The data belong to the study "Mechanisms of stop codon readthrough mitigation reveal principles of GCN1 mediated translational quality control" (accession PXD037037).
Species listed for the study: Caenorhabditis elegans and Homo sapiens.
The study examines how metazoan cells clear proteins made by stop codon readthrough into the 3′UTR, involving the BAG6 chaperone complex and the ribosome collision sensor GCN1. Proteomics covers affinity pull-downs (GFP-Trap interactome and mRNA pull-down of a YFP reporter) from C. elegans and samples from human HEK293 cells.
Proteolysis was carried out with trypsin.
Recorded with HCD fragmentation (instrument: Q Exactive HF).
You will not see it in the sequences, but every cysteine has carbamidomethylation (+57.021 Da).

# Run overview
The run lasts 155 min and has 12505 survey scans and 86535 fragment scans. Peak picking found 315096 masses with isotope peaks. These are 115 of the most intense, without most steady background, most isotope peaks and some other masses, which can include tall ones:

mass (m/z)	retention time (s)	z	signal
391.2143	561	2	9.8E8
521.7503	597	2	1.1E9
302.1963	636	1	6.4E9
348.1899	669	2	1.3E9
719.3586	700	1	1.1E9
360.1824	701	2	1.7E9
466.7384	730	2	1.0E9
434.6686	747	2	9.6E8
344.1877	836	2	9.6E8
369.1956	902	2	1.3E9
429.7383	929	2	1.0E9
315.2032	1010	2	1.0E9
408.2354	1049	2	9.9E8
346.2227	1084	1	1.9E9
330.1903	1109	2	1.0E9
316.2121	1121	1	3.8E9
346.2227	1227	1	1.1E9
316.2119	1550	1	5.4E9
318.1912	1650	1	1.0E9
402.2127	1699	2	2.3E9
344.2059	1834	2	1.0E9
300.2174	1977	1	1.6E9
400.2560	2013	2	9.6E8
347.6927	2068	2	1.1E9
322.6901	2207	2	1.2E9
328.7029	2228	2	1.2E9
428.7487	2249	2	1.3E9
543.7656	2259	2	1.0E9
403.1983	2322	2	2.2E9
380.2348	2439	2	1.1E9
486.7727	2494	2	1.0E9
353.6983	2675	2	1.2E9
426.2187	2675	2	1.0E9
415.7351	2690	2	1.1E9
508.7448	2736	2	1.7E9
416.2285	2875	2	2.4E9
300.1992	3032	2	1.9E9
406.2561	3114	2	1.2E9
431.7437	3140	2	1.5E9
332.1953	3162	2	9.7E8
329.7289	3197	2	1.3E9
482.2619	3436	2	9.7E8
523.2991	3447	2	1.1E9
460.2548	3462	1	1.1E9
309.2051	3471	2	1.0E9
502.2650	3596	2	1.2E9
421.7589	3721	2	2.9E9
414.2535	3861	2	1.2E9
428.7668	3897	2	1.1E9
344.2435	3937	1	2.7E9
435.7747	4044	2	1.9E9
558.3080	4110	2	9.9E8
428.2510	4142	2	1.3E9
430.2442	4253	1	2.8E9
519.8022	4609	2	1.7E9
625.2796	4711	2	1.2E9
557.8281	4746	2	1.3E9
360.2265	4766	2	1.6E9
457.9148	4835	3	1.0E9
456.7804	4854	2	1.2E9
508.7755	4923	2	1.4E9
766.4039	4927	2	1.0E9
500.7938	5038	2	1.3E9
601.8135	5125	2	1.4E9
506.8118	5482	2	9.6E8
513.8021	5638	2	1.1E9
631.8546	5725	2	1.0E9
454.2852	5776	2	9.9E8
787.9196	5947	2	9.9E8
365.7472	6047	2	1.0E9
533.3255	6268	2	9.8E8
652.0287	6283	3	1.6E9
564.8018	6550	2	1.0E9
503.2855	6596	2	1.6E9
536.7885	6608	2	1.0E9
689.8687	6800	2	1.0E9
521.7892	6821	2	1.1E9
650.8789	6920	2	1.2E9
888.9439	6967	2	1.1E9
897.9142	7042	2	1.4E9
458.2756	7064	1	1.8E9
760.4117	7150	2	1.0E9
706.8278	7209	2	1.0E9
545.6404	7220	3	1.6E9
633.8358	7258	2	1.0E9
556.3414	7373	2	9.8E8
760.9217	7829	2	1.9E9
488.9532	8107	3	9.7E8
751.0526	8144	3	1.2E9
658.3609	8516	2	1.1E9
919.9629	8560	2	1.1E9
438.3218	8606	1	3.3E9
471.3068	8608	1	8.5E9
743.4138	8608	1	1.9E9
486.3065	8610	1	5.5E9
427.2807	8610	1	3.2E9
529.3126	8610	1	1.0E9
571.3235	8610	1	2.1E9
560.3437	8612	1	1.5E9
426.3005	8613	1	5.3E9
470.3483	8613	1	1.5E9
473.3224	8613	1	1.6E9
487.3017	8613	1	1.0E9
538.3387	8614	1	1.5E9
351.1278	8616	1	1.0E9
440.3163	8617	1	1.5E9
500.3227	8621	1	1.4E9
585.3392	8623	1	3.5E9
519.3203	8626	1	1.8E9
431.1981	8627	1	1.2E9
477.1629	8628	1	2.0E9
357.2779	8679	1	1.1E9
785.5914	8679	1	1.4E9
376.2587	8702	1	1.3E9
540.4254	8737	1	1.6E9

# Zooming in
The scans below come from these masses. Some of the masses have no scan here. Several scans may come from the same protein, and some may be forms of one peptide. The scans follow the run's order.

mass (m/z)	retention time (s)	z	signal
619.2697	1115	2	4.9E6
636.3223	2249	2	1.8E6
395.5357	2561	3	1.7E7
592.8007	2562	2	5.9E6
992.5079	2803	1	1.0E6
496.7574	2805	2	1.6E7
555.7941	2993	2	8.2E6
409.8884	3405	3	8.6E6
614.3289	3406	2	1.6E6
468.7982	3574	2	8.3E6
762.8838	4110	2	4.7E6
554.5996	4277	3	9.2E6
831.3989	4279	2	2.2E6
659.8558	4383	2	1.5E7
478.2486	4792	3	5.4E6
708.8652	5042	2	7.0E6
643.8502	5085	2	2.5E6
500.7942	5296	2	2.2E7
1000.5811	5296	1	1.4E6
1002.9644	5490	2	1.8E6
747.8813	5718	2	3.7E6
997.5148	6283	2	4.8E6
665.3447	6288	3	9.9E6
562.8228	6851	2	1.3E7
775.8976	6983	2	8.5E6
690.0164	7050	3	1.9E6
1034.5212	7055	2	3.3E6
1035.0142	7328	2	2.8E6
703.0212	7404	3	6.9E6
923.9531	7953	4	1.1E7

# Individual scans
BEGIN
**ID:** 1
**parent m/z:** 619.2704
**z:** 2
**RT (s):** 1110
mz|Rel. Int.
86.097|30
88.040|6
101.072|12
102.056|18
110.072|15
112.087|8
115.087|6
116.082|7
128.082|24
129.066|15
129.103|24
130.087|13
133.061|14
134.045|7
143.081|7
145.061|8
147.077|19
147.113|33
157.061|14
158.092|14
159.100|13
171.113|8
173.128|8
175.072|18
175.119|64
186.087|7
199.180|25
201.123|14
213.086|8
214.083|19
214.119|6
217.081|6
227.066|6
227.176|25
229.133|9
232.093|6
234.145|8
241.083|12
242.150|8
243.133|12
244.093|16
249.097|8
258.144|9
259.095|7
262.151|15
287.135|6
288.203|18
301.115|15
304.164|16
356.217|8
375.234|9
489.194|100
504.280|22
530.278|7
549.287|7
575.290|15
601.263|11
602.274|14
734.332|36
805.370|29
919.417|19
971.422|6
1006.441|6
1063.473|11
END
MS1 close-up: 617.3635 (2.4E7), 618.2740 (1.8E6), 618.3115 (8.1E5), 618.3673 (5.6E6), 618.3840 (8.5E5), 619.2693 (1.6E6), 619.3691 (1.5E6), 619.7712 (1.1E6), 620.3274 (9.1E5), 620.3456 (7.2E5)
Peptide matches:
#1 SSGSNADDEISR [high]
Protein: Calponin-homology (CH) domain-containing protein (fln-2, A0A4V0IK09)
Fragment annotation: 175.119 (y1), 262.151 (y2), 375.234 (y3), 504.280 (y4), 734.332 (y6), 805.370 (y7), 919.417 (y8), 1006.441 (y9), 1063.473 (y10), 175.072 (b2), 232.093 (b3), 158.092 (y1-NH3), 602.274 (y5-NH3), 157.061 (b2-H2O), 214.083 (b3-H2O), 301.115 (b4-H2O), 147.077 (a2), 86.097 (L/I immonium), 88.040 (D immonium), 102.056 (E immonium), 112.087 (R-NH3 immonium)

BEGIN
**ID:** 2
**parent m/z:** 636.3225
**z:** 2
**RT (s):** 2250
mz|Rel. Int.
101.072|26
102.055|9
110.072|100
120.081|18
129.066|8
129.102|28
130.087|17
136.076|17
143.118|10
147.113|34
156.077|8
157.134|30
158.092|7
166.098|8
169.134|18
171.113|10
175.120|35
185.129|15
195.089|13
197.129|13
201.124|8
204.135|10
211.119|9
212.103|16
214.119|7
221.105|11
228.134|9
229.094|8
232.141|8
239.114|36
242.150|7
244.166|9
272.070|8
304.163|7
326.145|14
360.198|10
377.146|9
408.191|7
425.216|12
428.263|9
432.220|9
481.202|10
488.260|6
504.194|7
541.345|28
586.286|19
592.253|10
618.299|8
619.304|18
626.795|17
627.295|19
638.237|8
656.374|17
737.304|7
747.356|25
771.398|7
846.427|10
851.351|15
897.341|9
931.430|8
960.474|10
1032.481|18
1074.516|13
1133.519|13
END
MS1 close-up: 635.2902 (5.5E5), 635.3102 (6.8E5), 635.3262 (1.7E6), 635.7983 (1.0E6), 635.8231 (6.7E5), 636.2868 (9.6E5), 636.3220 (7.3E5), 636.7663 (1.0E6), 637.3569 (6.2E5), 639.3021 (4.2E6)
Peptide matches:
#1 VPNNVQMQGAGR picked at isotope +1 [high]
Protein: Calponin-homology (CH) domain-containing protein (fln-2, A0A4V0IK09)
Fragment annotation: 175.120 (y1), 232.141 (y2), 360.198 (y4), 488.260 (y5), 619.304 (y6), 747.356 (y7), 846.427 (y8), 960.474 (y9), 1074.516 (y10), 586.286 (y11^2), 197.129 (b2), 425.216 (b4), 158.092 (y1-NH3), 408.191 (b4-NH3), 169.134 (a2), 326.145 (int. PNN), 101.072 (Q immonium)

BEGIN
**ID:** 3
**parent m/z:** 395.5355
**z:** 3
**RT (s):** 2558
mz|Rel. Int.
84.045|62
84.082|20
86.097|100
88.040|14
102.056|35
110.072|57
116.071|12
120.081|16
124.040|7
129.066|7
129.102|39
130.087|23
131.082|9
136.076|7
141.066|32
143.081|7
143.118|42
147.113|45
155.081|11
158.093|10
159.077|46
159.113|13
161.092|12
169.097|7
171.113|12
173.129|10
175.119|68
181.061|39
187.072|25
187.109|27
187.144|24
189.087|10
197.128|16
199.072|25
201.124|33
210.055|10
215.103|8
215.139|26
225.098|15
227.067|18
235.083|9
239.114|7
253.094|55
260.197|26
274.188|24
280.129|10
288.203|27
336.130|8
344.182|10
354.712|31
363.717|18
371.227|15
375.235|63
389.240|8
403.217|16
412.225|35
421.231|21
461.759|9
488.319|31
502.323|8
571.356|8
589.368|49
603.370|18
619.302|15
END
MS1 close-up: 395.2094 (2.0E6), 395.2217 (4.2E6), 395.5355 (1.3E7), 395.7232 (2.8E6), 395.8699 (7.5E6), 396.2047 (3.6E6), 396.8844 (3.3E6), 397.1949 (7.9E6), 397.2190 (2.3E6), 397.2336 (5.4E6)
Peptide matches:
#1 EDVDHTITVR [high]
Protein: Calponin-homology (CH) domain-containing protein (fln-2, A0A4V0IK09)
Fragment annotation: 175.119 (y1), 274.188 (y2), 375.235 (y3), 488.319 (y4), 589.368 (y5), 363.717 (y6^2), 421.231 (y7^2), 158.093 (y1-NH3), 571.356 (y5-H2O), 354.712 (y6-H2O^2), 412.225 (y7-H2O^2), 461.759 (y8-H2O^2), 227.067 (b2-H2O), 102.056 (a1), 84.045 (E-H2O immonium), 86.097 (L/I immonium), 88.040 (D immonium), 110.072 (H immonium)

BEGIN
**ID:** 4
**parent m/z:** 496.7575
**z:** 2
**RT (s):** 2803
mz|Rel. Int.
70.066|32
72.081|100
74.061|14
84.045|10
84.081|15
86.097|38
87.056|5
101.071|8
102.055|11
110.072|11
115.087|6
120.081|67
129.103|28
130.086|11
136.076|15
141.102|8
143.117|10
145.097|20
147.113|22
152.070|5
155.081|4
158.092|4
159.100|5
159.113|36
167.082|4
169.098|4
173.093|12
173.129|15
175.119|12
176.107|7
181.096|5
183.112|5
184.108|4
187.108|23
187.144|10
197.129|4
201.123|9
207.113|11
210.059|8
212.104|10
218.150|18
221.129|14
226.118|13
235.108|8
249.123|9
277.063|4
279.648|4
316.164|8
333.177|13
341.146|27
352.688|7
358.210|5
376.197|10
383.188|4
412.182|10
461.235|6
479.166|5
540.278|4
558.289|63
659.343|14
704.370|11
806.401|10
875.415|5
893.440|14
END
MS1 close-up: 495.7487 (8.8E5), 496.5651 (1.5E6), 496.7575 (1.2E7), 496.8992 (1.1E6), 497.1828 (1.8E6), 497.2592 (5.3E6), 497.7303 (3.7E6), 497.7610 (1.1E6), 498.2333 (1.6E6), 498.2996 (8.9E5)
Peptide matches:
#1 VSFTPQDAK [high]
Protein: Calponin-homology (CH) domain-containing protein (fln-2, A0A4V0IK09)
Fragment annotation: 147.113 (y1), 218.150 (y2), 333.177 (y3), 461.235 (y4), 558.289 (y5), 279.648 (y5^2), 659.343 (y6), 806.401 (y7), 893.440 (y8), 187.108 (b2), 129.103 (y1-H2O), 130.086 (y1-NH3), 201.123 (y2-NH3), 540.278 (y5-H2O), 169.098 (b2-H2O), 316.164 (b3-H2O), 159.113 (a2), 207.113 (int. SF-CO), 221.129 (int. FT-CO), 226.118 (int. PQ), 235.108 (int. SF), 249.123 (int. FT), 341.146 (int. PQD), 412.182 (int. PQDA), 70.066 (P immonium), 72.081 (V immonium), 74.061 (T immonium), 84.045 (Q-NH3 immonium), 84.081 (K-NH3 immonium), 101.071 (Q immonium), 120.081 (F immonium)

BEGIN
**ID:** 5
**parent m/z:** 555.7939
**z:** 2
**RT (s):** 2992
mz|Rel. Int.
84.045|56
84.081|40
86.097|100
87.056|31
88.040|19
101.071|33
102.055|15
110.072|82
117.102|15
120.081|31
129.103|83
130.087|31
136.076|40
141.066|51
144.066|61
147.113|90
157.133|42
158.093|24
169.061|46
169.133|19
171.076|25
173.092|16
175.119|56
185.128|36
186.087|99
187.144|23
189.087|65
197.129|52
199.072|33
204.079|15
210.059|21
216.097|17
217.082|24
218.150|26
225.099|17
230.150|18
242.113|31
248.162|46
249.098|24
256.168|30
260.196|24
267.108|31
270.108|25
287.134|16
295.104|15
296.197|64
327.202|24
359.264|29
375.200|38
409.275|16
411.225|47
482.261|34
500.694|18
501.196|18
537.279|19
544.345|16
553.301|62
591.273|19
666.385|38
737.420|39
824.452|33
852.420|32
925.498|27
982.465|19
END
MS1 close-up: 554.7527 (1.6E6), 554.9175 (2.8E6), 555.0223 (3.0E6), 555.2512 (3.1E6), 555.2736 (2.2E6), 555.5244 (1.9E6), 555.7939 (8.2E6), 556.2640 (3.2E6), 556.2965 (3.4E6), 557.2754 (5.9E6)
Peptide matches:
#1 ANTSAIAAYTK [high]
Protein: Calponin-homology (CH) domain-containing protein (fln-2, A0A4V0IK09)
Fragment annotation: 147.113 (y1), 248.162 (y2), 411.225 (y3), 482.261 (y4), 553.301 (y5), 666.385 (y6), 737.420 (y7), 824.452 (y8), 925.498 (y9), 186.087 (b2), 287.134 (b3), 129.103 (y1-H2O), 130.087 (y1-NH3), 230.150 (y2-H2O), 169.061 (b2-NH3), 270.108 (b3-NH3), 158.093 (a2), 256.168 (int. AIA), 327.202 (int. AIAA), 84.081 (K-NH3 immonium), 86.097 (L/I immonium), 87.056 (N immonium), 136.076 (Y immonium)

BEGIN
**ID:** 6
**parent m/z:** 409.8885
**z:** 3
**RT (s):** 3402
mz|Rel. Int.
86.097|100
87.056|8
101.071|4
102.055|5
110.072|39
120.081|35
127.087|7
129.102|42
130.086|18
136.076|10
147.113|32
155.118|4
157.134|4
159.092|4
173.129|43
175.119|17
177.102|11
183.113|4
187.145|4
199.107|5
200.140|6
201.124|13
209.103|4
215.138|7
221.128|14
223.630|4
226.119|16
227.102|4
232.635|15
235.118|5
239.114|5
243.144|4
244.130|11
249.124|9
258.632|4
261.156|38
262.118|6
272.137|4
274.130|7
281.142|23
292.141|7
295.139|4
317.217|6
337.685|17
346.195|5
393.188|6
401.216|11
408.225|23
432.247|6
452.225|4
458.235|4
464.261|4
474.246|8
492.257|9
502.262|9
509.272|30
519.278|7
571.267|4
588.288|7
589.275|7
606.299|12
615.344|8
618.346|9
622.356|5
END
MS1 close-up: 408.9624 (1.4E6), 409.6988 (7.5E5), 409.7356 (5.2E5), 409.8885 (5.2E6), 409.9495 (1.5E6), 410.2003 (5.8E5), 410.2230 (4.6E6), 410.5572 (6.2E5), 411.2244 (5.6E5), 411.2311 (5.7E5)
Peptide matches:
#1 GPHTVNITFNK [high]
Protein: Calponin-homology (CH) domain-containing protein (fln-2, A0A4V0IK09)
Fragment annotation: 147.113 (y1), 261.156 (y2), 408.225 (y3), 509.272 (y4), 622.356 (y5), 292.141 (b3), 393.188 (b4), 492.257 (b5), 606.299 (b6), 129.102 (y1-H2O), 130.086 (y1-NH3), 243.144 (y2-H2O), 244.130 (y2-NH3), 274.130 (b3-H2O), 474.246 (b5-H2O), 588.288 (b6-H2O), 589.275 (b6-NH3), 295.139 (b6-NH3^2), 127.087 (a2), 464.261 (a5), 173.129 (int. TV-CO), 183.113 (int. TV-H2O), 187.145 (int. IT-CO), 201.124 (int. TV), 215.138 (int. IT), 221.128 (int. TF-CO), 235.118 (int. PH), 239.114 (int. HT), 249.124 (int. TF), 262.118 (int. FN), 452.225 (int. HTVN), 86.097 (L/I immonium), 87.056 (N immonium), 110.072 (H immonium), 120.081 (F immonium)

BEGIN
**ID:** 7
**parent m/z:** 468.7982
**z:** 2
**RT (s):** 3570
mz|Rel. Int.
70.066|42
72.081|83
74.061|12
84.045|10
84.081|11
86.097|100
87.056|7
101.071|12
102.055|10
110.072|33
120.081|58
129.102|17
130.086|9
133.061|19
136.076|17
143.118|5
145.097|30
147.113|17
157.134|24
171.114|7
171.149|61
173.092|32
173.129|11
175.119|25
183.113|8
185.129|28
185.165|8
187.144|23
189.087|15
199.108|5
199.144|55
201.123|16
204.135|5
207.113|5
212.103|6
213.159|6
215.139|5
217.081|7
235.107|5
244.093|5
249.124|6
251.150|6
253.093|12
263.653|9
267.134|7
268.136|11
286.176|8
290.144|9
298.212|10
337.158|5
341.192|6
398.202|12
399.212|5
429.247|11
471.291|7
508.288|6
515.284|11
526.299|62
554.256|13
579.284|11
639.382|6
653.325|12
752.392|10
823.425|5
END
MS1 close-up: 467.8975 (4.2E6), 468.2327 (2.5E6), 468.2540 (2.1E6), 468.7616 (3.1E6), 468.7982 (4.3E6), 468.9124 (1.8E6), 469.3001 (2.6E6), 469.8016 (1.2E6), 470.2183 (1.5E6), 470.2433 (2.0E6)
Peptide matches:
#1 VVVLPPANK [high]
Protein: Calponin-homology (CH) domain-containing protein (fln-2, A0A4V0IK09)
Fragment annotation: 147.113 (y1), 429.247 (y4), 526.299 (y5), 263.653 (y5^2), 639.382 (y6), 199.144 (b2), 298.212 (b3), 129.102 (y1-H2O), 130.086 (y1-NH3), 171.149 (a2), 185.165 (int. VL-CO), 213.159 (int. VL), 70.066 (P immonium), 72.081 (V immonium), 84.081 (K-NH3 immonium), 86.097 (L/I immonium), 87.056 (N immonium)

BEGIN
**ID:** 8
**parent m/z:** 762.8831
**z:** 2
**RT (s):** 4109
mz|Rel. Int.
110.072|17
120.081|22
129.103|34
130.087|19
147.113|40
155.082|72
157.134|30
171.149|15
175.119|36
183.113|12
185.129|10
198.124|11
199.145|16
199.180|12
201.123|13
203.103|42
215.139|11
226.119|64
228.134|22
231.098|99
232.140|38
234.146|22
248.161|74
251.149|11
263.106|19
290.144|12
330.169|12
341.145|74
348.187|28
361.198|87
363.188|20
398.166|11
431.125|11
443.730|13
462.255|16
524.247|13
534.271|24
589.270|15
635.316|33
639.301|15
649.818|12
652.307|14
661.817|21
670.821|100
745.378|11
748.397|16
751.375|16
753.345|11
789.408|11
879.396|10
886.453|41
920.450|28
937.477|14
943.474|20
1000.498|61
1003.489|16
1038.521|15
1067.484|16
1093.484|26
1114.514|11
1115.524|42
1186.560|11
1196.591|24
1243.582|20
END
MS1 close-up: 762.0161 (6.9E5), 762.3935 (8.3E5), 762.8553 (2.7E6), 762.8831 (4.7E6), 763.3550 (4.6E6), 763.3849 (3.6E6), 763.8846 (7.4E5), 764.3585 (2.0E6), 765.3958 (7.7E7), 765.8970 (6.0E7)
Peptide matches:
#1 AIPGAN(deam)GGPPTEVDTK [high]
Protein: Calponin-homology (CH) domain-containing protein (fln-2, A0A4V0IK09)
Fragment annotation: 147.113 (y1), 248.161 (y2), 363.188 (y3), 462.255 (y4), 789.408 (y7), 886.453 (y8), 443.730 (y8^2), 943.474 (y9), 1000.498 (y10), 1115.524 (y11), 1186.560 (y12), 1243.582 (y13), 670.821 (y14^2), 185.129 (b2), 129.103 (y1-H2O), 130.087 (y1-NH3), 661.817 (y14-H2O^2), 157.134 (a2), 226.119 (int. PGA), 330.169 (int. TEV), 341.145 (int. PGAN(deam)), 398.166 (int. PGAN(deam)G), 639.301 (int. PPTEVD)

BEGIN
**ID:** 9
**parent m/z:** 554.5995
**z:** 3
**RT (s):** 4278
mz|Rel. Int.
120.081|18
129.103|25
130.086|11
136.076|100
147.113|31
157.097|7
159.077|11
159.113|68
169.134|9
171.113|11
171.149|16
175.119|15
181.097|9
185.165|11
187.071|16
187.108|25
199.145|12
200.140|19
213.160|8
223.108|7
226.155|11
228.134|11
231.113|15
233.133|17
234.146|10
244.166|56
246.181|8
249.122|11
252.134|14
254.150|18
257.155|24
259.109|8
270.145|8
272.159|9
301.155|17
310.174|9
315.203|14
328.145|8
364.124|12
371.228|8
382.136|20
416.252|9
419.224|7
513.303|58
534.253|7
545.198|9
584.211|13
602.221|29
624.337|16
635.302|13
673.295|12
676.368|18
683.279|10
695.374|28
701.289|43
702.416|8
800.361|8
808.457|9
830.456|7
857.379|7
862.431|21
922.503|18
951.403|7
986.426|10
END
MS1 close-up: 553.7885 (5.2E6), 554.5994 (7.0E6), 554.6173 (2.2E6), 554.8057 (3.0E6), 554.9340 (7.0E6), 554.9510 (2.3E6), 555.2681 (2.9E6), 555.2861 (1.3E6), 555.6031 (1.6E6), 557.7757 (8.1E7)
Peptide matches:
#1 EDHYGVVGEYPTAPK [high]
Protein: Calponin-homology (CH) domain-containing protein (fln-2, A0A4V0IK09)
Fragment annotation: 147.113 (y1), 244.166 (y2), 315.203 (y3), 416.252 (y4), 513.303 (y5), 257.155 (y5^2), 676.368 (y6), 862.431 (y8), 382.136 (b3), 545.198 (b4), 602.221 (b5), 701.289 (b6), 800.361 (b7), 857.379 (b8), 986.426 (b9), 129.103 (y1-H2O), 130.086 (y1-NH3), 226.155 (y2-H2O), 364.124 (b3-H2O), 584.211 (b5-H2O), 683.279 (b6-H2O), 673.295 (a6), 157.097 (int. GV), 159.077 (int. GE-CO), 171.149 (int. VV-CO), 187.071 (int. GE), 199.145 (int. VV), 252.134 (int. PTA-H2O), 270.145 (int. PTA), 136.076 (Y immonium)

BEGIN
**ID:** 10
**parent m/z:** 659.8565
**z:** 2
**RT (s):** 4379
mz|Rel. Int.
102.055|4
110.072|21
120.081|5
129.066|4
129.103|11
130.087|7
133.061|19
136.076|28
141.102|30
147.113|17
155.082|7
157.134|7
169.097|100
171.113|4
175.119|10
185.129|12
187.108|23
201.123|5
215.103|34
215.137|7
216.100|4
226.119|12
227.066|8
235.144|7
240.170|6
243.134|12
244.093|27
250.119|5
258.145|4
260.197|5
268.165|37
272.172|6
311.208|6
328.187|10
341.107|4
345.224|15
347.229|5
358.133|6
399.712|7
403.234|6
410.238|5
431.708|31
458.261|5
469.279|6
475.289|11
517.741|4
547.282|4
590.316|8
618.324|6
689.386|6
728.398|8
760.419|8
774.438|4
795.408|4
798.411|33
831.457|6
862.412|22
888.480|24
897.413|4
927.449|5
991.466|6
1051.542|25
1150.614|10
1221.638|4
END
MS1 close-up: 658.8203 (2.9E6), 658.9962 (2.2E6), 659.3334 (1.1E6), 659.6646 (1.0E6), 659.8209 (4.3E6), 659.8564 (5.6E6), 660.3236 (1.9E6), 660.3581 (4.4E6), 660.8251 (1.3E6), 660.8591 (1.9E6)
Peptide matches:
#1 PAVYGAAVDQSIK [high]
Protein: Calponin-homology (CH) domain-containing protein (fln-2, A0A4V0IK09)
Fragment annotation: 147.113 (y1), 260.197 (y2), 347.229 (y3), 475.289 (y4), 590.316 (y5), 689.386 (y6), 760.419 (y7), 831.457 (y8), 888.480 (y9), 1051.542 (y10), 1150.614 (y11), 1221.638 (y12), 169.097 (b2), 268.165 (b3), 129.103 (y1-H2O), 130.087 (y1-NH3), 458.261 (y4-NH3), 141.102 (a2), 240.170 (a3), 129.066 (int. GA), 171.113 (int. AV), 187.108 (int. VD-CO), 201.123 (int. SI), 215.103 (int. VD), 216.100 (int. QS), 244.093 (int. DQ), 136.076 (Y immonium)

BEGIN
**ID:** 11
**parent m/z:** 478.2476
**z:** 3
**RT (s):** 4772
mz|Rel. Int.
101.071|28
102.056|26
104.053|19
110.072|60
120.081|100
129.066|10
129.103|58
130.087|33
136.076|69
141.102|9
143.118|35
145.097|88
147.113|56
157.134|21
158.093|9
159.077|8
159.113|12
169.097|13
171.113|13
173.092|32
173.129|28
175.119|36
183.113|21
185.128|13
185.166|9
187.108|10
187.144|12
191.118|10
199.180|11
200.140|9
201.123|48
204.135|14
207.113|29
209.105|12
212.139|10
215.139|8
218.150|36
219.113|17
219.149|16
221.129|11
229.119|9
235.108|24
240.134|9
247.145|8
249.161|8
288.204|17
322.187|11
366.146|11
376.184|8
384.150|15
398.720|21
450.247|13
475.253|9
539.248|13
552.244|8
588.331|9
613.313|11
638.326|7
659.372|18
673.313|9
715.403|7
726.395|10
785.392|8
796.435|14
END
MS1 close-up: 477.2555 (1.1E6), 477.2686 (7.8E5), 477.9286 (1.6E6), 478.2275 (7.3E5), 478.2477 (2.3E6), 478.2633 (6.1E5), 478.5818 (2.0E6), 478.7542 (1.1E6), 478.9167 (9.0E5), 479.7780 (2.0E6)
Peptide matches:
#1 TASFMVHAIGAEAK [high]
Protein: Calponin-homology (CH) domain-containing protein (fln-2, A0A4V0IK09)
Fragment annotation: 147.113 (y1), 218.150 (y2), 475.253 (y5), 588.331 (y6), 659.372 (y7), 796.435 (y8), 398.720 (y8^2), 173.092 (b2), 129.103 (y1-H2O), 130.087 (y1-NH3), 200.140 (y2-H2O), 201.123 (y2-NH3), 145.097 (a2), 101.071 (int. GA-CO), 129.066 (int. GA), 143.118 (int. IG-CO), 157.134 (int. AI-CO), 159.077 (int. AS), 171.113 (int. IG), 185.128 (int. AI), 207.113 (int. SF-CO), 209.105 (int. HA), 235.108 (int. SF), 322.187 (int. HAI), 366.146 (int. SFM), 102.056 (E immonium), 104.053 (M immonium), 110.072 (H immonium), 120.081 (F immonium)

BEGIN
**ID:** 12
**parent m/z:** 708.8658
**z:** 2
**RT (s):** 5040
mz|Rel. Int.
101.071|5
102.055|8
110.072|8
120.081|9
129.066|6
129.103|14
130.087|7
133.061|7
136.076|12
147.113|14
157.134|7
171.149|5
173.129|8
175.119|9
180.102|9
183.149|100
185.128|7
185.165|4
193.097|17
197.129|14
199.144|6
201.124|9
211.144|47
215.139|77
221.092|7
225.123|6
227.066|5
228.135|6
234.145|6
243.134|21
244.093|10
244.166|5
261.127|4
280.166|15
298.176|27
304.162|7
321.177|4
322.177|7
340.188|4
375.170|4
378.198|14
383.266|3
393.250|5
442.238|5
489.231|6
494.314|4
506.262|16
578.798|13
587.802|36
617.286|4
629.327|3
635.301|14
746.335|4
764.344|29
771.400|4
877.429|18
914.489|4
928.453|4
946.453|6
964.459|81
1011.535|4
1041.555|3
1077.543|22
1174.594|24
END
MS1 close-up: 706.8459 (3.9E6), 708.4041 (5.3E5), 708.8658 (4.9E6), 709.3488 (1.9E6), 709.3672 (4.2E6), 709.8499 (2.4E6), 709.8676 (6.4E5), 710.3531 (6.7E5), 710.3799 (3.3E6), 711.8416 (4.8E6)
Peptide matches:
#1 EIPLSIEEQGSSK [high]
Protein: Calponin-homology (CH) domain-containing protein (fln-2, A0A4V0IK09)
Fragment annotation: 147.113 (y1), 234.145 (y2), 321.177 (y3), 378.198 (y4), 506.262 (y5), 635.301 (y6), 764.344 (y7), 877.429 (y8), 964.459 (y9), 1077.543 (y10), 1174.594 (y11), 587.802 (y11^2), 243.134 (b2), 340.188 (b3), 129.103 (y1-H2O), 130.087 (y1-NH3), 489.231 (y5-NH3), 617.286 (y6-H2O), 746.335 (y7-H2O), 946.453 (y9-H2O), 578.798 (y11-H2O^2), 225.123 (b2-H2O), 322.177 (b3-H2O), 102.055 (a1), 215.139 (a2), 173.129 (int. LS-CO), 183.149 (int. IP-CO), 201.124 (int. LS), 211.144 (int. IP), 280.166 (int. PLS-H2O), 298.176 (int. PLS), 101.071 (Q immonium)

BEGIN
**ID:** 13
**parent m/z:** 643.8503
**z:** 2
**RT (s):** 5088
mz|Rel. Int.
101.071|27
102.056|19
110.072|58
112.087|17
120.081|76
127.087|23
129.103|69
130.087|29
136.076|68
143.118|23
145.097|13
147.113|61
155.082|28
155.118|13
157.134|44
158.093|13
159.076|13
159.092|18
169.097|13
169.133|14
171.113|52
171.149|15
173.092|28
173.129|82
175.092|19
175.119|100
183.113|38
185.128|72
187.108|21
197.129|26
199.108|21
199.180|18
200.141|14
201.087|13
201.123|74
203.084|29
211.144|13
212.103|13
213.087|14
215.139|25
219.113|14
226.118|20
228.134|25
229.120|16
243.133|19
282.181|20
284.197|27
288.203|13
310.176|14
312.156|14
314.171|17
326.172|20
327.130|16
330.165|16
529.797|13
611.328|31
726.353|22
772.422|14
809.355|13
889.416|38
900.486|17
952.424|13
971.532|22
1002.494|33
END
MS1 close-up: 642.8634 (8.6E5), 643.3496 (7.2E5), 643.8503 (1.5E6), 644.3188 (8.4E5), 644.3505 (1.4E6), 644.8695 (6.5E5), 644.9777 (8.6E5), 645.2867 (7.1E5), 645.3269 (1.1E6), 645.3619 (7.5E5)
Peptide matches:
#1 IGILYDGEHIR picked at isotope +1 [high]
Protein: Calponin-homology (CH) domain-containing protein (fln-2, A0A4V0IK09)
Fragment annotation: 175.119 (y1), 288.203 (y2), 611.328 (y5), 726.353 (y6), 889.416 (y7), 1002.494 (y8), 171.113 (b2), 284.197 (b3), 158.093 (y1-NH3), 143.118 (a2), 102.056 (E immonium), 110.072 (H immonium), 112.087 (R-NH3 immonium), 136.076 (Y immonium)

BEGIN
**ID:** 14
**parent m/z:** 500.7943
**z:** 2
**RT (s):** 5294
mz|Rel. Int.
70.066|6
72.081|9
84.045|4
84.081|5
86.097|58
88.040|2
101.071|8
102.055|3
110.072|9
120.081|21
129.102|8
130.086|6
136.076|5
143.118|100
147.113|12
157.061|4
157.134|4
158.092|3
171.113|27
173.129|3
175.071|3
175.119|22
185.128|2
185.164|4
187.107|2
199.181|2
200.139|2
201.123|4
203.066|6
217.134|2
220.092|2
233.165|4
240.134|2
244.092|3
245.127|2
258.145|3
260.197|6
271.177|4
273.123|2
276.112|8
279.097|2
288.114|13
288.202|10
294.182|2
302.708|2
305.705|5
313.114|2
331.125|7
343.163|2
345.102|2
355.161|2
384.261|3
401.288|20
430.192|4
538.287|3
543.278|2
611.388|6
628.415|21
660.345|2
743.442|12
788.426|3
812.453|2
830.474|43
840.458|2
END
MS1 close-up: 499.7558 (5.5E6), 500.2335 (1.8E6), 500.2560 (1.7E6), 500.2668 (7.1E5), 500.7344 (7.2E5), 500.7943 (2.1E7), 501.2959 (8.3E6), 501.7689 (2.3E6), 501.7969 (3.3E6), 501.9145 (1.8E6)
Peptide matches:
#1 GLSDQVLLR [high]
Protein: Calponin-homology (CH) domain-containing protein (fln-2, A0A4V0IK09)
Fragment annotation: 175.119 (y1), 288.202 (y2), 401.288 (y3), 628.415 (y5), 743.442 (y6), 830.474 (y7), 171.113 (b2), 258.145 (b3), 158.092 (y1-NH3), 271.177 (y2-NH3), 384.261 (y3-NH3), 611.388 (y5-NH3), 240.134 (b3-H2O), 355.161 (b4-H2O), 143.118 (a2), 173.129 (int. LS-CO), 175.071 (int. SD-CO), 201.123 (int. LS), 203.066 (int. SD), 244.092 (int. DQ), 313.114 (int. SDQ-H2O), 331.125 (int. SDQ), 343.163 (int. DQV), 430.192 (int. SDQV), 72.081 (V immonium), 84.045 (Q-NH3 immonium), 86.097 (L/I immonium), 88.040 (D immonium), 101.071 (Q immonium)

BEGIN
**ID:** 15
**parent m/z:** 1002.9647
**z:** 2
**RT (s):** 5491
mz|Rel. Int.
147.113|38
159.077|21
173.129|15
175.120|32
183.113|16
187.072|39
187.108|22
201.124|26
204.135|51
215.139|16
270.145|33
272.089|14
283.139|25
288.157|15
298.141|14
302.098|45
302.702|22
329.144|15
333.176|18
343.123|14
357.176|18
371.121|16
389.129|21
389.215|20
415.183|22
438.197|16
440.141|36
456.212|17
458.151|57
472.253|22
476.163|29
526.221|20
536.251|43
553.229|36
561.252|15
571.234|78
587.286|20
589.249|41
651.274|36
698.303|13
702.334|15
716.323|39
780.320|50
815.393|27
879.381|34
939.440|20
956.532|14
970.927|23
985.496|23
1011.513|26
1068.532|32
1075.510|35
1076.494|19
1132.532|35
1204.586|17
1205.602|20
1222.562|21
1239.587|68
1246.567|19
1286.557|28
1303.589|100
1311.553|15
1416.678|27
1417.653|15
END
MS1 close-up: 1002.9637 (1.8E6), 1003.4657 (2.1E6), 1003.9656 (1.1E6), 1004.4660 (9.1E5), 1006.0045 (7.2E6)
Peptide matches:
#1 DADSSLIGNGPVVEDM(ox)GQGK [high]
Protein: Calponin-homology (CH) domain-containing protein (fln-2, A0A4V0IK09)
Fragment annotation: 147.113 (y1), 204.135 (y2), 389.215 (y4), 536.251 (y5), 651.274 (y6), 780.320 (y7), 879.381 (y8), 1075.510 (y10), 1132.532 (y11), 1246.567 (y12), 1303.589 (y13), 1416.678 (y14), 187.072 (b2), 302.098 (b3), 389.129 (b4), 476.163 (b5), 589.249 (b6), 702.334 (b7), 187.108 (y2-NH3), 472.253 (y5-CH4SO), 716.323 (y7-CH4SO), 815.393 (y8-CH4SO), 1011.513 (y10-CH4SO), 1068.532 (y11-CH4SO), 1286.557 (y13-NH3), 371.121 (b4-H2O), 458.151 (b5-H2O), 571.234 (b6-H2O), 159.077 (a2), 561.252 (a6), 173.129 (int. SL-CO), 183.113 (int. SL-H2O), 201.124 (int. SL), 270.145 (int. SSL-H2O), 288.157 (int. SSL)

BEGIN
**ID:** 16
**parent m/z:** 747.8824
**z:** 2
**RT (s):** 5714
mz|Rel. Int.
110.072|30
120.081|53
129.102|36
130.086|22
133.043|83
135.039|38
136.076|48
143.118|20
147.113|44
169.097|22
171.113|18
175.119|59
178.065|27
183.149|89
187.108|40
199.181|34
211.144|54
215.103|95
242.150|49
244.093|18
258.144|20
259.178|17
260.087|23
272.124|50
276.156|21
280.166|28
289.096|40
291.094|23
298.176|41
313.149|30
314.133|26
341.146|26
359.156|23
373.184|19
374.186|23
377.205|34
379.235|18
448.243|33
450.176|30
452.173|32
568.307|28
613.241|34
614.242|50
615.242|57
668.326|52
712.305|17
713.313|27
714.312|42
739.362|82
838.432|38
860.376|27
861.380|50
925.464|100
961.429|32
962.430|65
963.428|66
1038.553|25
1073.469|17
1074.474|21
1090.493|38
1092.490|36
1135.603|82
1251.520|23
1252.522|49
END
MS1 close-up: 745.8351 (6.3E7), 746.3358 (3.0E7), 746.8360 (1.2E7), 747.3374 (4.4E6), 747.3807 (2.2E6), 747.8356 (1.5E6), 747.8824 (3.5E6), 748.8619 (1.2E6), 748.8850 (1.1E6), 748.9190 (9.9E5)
Peptide matches:
#1 VDGSPLSVAGYATEK picked at isotope +1 [high]
Protein: Calponin-homology (CH) domain-containing protein (fln-2, A0A4V0IK09)
Fragment annotation: 147.113 (y1), 276.156 (y2), 377.205 (y3), 448.243 (y4), 668.326 (y6), 739.362 (y7), 838.432 (y8), 925.464 (y9), 1038.553 (y10), 1135.603 (y11), 568.307 (y11^2), 215.103 (b2), 272.124 (b3), 359.156 (b4), 129.102 (y1-H2O), 130.086 (y1-NH3), 258.144 (y2-H2O), 341.146 (b4-H2O), 187.108 (a2), 260.087 (int. DGS), 280.166 (int. SPL-H2O), 298.176 (int. SPL), 136.076 (Y immonium)

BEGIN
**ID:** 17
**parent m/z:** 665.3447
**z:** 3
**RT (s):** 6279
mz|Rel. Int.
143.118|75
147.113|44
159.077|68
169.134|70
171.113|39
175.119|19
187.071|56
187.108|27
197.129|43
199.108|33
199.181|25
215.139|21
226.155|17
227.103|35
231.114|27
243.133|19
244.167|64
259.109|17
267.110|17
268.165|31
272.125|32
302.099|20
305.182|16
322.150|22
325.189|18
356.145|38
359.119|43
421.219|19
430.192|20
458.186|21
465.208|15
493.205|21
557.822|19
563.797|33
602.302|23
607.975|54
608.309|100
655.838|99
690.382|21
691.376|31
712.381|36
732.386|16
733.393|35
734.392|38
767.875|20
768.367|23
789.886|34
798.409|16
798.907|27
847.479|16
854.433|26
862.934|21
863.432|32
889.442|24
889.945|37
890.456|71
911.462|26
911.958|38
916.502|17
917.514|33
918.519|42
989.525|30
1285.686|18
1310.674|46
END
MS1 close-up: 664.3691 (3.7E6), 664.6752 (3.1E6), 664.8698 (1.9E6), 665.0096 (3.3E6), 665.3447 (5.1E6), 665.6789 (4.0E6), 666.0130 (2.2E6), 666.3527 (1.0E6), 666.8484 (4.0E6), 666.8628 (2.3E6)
Peptide matches:
#1 DADGVIIPSHVAQLESGSAK [high]
Protein: Calponin-homology (CH) domain-containing protein (fln-2, A0A4V0IK09)
Fragment annotation: 147.113 (y1), 305.182 (y3), 890.456 (y9), 989.525 (y10), 563.797 (y11^2), 1310.674 (y13), 655.838 (y13^2), 712.381 (y14^2), 187.071 (b2), 302.099 (b3), 359.119 (b4), 458.186 (b5), 159.077 (a2), 430.192 (a5), 272.125 (int. DGV), 322.150 (int. PSH), 421.219 (int. PSHV)

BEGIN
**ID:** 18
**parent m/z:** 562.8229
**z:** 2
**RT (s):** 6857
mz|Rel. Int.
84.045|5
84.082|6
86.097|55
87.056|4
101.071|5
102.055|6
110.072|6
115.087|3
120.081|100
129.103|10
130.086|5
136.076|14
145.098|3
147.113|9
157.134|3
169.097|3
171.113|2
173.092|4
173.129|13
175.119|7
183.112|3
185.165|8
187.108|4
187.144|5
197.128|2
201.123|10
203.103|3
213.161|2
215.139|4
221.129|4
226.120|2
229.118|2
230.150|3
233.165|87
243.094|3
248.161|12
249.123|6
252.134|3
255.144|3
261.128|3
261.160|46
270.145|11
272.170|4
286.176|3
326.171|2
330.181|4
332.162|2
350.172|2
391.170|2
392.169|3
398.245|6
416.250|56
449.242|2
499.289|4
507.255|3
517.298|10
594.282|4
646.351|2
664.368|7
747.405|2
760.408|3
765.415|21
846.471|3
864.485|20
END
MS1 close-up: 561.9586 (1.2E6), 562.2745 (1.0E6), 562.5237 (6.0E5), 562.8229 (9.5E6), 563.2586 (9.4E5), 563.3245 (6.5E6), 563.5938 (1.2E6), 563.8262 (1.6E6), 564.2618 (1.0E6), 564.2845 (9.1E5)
Peptide matches:
#1 FLVTFTPATK [high]
Protein: Calponin-homology (CH) domain-containing protein (fln-2, A0A4V0IK09)
Fragment annotation: 147.113 (y1), 248.161 (y2), 416.250 (y4), 517.298 (y5), 664.368 (y6), 765.415 (y7), 864.485 (y8), 261.160 (b2), 129.103 (y1-H2O), 130.086 (y1-NH3), 230.150 (y2-H2O), 398.245 (y4-H2O), 499.289 (y5-H2O), 646.351 (y6-H2O), 747.405 (y7-H2O), 846.471 (y8-H2O), 233.165 (a2), 145.098 (int. AT-CO), 169.097 (int. PA), 173.092 (int. AT), 173.129 (int. VT-CO), 183.112 (int. VT-H2O), 185.165 (int. LV-CO), 201.123 (int. VT), 213.161 (int. LV), 221.129 (int. TF-CO), 249.123 (int. TF), 252.134 (int. TPA-H2O), 270.145 (int. TPA), 332.162 (int. TFT-H2O), 350.172 (int. TFT), 449.242 (int. VTFT), 84.082 (K-NH3 immonium), 86.097 (L/I immonium), 120.081 (F immonium)

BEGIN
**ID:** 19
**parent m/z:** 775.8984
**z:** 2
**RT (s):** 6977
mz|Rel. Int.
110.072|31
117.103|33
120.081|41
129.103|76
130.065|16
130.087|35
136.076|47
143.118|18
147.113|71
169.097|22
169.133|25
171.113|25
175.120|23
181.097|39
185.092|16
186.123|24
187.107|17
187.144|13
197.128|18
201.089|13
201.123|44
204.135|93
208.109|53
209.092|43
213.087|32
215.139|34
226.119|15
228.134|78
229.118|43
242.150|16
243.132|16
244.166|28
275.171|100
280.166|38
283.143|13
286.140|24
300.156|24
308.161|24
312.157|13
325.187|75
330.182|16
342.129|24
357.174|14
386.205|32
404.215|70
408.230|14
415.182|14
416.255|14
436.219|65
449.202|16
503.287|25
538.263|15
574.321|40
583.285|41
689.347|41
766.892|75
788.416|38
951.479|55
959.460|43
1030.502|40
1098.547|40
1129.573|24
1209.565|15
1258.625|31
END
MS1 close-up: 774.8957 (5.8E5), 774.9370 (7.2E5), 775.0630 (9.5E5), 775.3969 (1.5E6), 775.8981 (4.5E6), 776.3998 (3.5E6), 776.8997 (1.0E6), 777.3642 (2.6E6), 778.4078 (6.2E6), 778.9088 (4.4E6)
Peptide matches:
#1 QPVQFYVDAVEAGK [high]
Protein: Calponin-homology (CH) domain-containing protein (fln-2, A0A4V0IK09)
Fragment annotation: 147.113 (y1), 204.135 (y2), 275.171 (y3), 404.215 (y4), 503.287 (y5), 574.321 (y6), 689.347 (y7), 788.416 (y8), 951.479 (y9), 1098.547 (y10), 226.119 (b2), 325.187 (b3), 129.103 (y1-H2O), 130.087 (y1-NH3), 186.123 (y2-H2O), 187.107 (y2-NH3), 386.205 (y4-H2O), 208.109 (b2-H2O), 209.092 (b2-NH3), 308.161 (b3-NH3), 436.219 (b4-NH3), 583.285 (b5-NH3), 959.460 (b8-H2O), 1030.502 (b9-H2O), 1129.573 (b10-H2O), 766.892 (precursor-H2O^2), 143.118 (int. AV-CO), 169.133 (int. PV-CO), 171.113 (int. AV), 197.128 (int. PV), 201.089 (int. EA), 201.123 (int. VE-CO), 228.134 (int. VQ), 229.118 (int. VE), 286.140 (int. VDA), 300.156 (int. AVE), 415.182 (int. DAVE), 449.202 (int. YVDA), 538.263 (int. VQFY), 120.081 (F immonium), 136.076 (Y immonium)

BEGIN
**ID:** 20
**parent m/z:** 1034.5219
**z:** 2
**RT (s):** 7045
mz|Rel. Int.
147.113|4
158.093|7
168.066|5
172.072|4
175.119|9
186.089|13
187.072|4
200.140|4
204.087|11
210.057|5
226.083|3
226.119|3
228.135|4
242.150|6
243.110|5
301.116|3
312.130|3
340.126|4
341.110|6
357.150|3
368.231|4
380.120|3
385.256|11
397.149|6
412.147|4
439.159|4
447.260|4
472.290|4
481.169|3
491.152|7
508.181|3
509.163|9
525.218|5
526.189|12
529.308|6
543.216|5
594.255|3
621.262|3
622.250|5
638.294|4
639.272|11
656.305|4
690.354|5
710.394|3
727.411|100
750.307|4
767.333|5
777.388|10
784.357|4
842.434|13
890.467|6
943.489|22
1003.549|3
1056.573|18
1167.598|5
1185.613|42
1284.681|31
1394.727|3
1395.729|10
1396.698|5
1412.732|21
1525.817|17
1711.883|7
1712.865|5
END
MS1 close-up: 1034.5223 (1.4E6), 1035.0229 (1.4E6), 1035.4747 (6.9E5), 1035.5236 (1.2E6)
Peptide matches:
#1 NAGNGELQVEITDPTGSPLR [high]
Protein: Calponin-homology (CH) domain-containing protein (fln-2, A0A4V0IK09)
Fragment annotation: 175.119 (y1), 385.256 (y3), 472.290 (y4), 529.308 (y5), 727.411 (y7), 842.434 (y8), 943.489 (y9), 1056.573 (y10), 1185.613 (y11), 1284.681 (y12), 1412.732 (y13), 1525.817 (y14), 1711.883 (y16), 186.089 (b2), 243.110 (b3), 357.150 (b4), 543.216 (b6), 656.305 (b7), 784.357 (b8), 368.231 (y3-NH3), 710.394 (y7-NH3), 1167.598 (y11-H2O), 1394.727 (y13-H2O), 1395.729 (y13-NH3), 226.083 (b3-NH3), 340.126 (b4-NH3), 397.149 (b5-NH3), 526.189 (b6-NH3), 638.294 (b7-H2O), 639.272 (b7-NH3), 767.333 (b8-NH3), 158.093 (a2), 172.072 (int. GN), 187.072 (int. GE), 200.140 (int. QV-CO), 228.135 (int. QV), 242.150 (int. LQ), 301.116 (int. NGE)

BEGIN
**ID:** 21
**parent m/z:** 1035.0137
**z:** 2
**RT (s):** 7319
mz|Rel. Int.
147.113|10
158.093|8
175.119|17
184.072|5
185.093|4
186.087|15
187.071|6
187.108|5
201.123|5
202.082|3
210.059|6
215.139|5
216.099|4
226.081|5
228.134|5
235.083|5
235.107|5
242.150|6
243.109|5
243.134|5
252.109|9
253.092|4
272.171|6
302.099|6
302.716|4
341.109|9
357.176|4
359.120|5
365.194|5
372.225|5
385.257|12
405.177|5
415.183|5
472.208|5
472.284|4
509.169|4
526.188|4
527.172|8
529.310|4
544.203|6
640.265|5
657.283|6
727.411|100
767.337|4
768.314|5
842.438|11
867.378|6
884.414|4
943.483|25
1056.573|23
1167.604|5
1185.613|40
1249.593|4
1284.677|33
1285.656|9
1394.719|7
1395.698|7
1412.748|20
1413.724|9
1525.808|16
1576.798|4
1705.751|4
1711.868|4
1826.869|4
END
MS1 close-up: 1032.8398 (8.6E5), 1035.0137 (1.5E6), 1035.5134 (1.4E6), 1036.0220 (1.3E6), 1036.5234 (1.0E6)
Compared with scan 20, this peptide measures about 0.98 Da heavier. Recurring here: that scan's y8, y9, y10, y11, y12, y13, y14 and y16. Shifted by that mass: scan 20's b6 to 544.203, b7 to 657.283.
Peptide matches:
#1 NAGN(deam)GELQVEITDPTGSPLR [high]
Protein: Calponin-homology (CH) domain-containing protein (fln-2, A0A4V0IK09)
Fragment annotation: 175.119 (y1), 385.257 (y3), 472.284 (y4), 529.310 (y5), 727.411 (y7), 842.438 (y8), 943.483 (y9), 1056.573 (y10), 1185.613 (y11), 1284.677 (y12), 1412.748 (y13), 1525.808 (y14), 1711.868 (y16), 186.087 (b2), 243.109 (b3), 544.203 (b6), 657.283 (b7), 884.414 (b9), 1167.604 (y11-H2O), 1394.719 (y13-H2O), 1395.698 (y13-NH3), 226.081 (b3-NH3), 341.109 (b4-NH3), 526.188 (b6-H2O), 527.172 (b6-NH3), 640.265 (b7-NH3), 767.337 (b8-H2O), 768.314 (b8-NH3), 867.378 (b9-NH3), 158.093 (a2), 185.093 (int. SP), 187.071 (int. GE), 215.139 (int. IT), 228.134 (int. QV), 242.150 (int. LQ), 243.134 (int. EL), 302.099 (int. N(deam)GE), 357.176 (int. QVE), 359.120 (int. GN(deam)GE), 415.183 (int. N(deam)GEL)

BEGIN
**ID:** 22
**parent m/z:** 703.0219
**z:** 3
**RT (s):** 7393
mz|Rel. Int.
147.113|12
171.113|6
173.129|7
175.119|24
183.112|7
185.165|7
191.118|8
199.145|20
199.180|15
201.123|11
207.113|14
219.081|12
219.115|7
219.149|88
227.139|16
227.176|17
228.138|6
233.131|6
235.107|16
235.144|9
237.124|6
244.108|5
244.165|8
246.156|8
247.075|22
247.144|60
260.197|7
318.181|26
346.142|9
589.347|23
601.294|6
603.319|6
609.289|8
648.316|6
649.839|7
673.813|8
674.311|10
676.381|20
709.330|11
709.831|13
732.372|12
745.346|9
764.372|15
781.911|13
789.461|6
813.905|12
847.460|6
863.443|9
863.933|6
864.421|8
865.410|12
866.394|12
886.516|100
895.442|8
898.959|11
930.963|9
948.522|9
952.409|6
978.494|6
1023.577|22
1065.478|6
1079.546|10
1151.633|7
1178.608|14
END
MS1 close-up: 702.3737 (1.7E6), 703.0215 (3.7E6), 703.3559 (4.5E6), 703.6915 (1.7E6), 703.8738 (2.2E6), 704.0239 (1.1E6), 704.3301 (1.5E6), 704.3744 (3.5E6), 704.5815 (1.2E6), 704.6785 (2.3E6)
Peptide matches:
#1 VFAYVNDM(ox)QHPLSPFAVR [high]
Protein: Calponin-homology (CH) domain-containing protein (fln-2, A0A4V0IK09)
Fragment annotation: 175.119 (y1), 589.347 (y5), 676.381 (y6), 789.461 (y7), 886.516 (y8), 1023.577 (y9), 1151.633 (y10), 649.839 (y11^2), 764.372 (y13^2), 813.905 (y14^2), 895.442 (y15^2), 930.963 (y16^2), 247.144 (b2), 318.181 (b3), 732.372 (y13-CH4SO^2), 781.911 (y14-CH4SO^2), 863.443 (y15-CH4SO^2), 898.959 (y16-CH4SO^2), 219.149 (a2), 171.113 (int. AV), 173.129 (int. LS-CO), 183.112 (int. LS-H2O), 191.118 (int. FA-CO), 201.123 (int. LS), 207.113 (int. AY-CO), 219.115 (int. FA), 235.107 (int. AY)

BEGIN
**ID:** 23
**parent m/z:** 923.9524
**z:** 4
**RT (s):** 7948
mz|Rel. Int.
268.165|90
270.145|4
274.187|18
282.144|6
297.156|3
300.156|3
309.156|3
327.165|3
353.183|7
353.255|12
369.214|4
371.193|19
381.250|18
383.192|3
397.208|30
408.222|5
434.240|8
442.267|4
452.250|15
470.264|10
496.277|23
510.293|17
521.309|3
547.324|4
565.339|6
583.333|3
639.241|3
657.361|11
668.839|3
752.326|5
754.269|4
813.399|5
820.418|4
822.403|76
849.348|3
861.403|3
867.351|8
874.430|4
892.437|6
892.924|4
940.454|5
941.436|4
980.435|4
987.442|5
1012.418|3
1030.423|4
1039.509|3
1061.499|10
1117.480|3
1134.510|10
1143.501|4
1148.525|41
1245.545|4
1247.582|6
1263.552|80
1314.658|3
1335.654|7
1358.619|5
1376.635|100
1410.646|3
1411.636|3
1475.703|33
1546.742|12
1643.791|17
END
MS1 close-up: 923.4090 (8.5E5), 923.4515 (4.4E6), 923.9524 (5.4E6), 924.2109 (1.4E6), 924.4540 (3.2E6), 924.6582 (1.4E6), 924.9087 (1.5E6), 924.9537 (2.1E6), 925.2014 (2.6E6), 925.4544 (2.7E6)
Peptide matches: no reliable match

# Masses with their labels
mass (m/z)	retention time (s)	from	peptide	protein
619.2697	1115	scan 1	SSGSNADDEISR	fln-2
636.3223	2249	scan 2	VPNNVQMQGAGR picked at isotope +1	fln-2
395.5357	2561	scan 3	EDVDHTITVR	fln-2
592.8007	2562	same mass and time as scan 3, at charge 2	EDVDHTITVR	fln-2
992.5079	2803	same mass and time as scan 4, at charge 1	VSFTPQDAK	fln-2
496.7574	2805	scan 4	VSFTPQDAK	fln-2
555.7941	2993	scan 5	ANTSAIAAYTK	fln-2
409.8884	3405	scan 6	GPHTVNITFNK	fln-2
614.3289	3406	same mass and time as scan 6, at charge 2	GPHTVNITFNK	fln-2
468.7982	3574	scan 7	VVVLPPANK	fln-2
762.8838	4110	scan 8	AIPGAN(deam)GGPPTEVDTK	fln-2
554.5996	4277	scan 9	EDHYGVVGEYPTAPK	fln-2
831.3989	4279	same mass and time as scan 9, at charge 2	EDHYGVVGEYPTAPK	fln-2
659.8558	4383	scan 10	PAVYGAAVDQSIK	fln-2
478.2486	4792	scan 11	TASFMVHAIGAEAK	fln-2
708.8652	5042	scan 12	EIPLSIEEQGSSK	fln-2
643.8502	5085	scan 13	IGILYDGEHIR picked at isotope +1	fln-2
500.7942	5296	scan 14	GLSDQVLLR	fln-2
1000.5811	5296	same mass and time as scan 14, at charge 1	GLSDQVLLR	fln-2
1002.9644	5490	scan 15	DADSSLIGNGPVVEDM(ox)GQGK	fln-2
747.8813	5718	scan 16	VDGSPLSVAGYATEK picked at isotope +1	fln-2
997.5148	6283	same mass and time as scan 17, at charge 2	DADGVIIPSHVAQLESGSAK	fln-2
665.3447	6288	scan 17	DADGVIIPSHVAQLESGSAK	fln-2
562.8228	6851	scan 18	FLVTFTPATK	fln-2
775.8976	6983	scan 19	QPVQFYVDAVEAGK	fln-2
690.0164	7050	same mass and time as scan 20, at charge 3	NAGNGELQVEITDPTGSPLR	fln-2
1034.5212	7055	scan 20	NAGNGELQVEITDPTGSPLR	fln-2
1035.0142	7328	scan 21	NAGN(deam)GELQVEITDPTGSPLR	fln-2
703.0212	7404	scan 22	VFAYVNDM(ox)QHPLSPFAVR	fln-2
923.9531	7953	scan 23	unknown	-

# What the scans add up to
- Scans 1, 2, 3, 4, 5, 6, 7, 8, 9, 10, 11, 12, 13, 14, 15, 16, 17, 18, 19, 20, 21 and 22: 21 peptides of Calponin-homology (CH) domain-containing protein (fln-2, A0A4V0IK09). These scans cover residues 651-661, 713-725, 780-793, 1037-1051, 1064-1077, 1089-1100, 1585-1595, 1633-1647, 1854-1878, 1900-1917, 1959-1999, 2227-2236, 2403-2411, 2589-2597, 2608-2627, 2676-2688, 2809-2828 and 2892-2903 of its 3257 residues.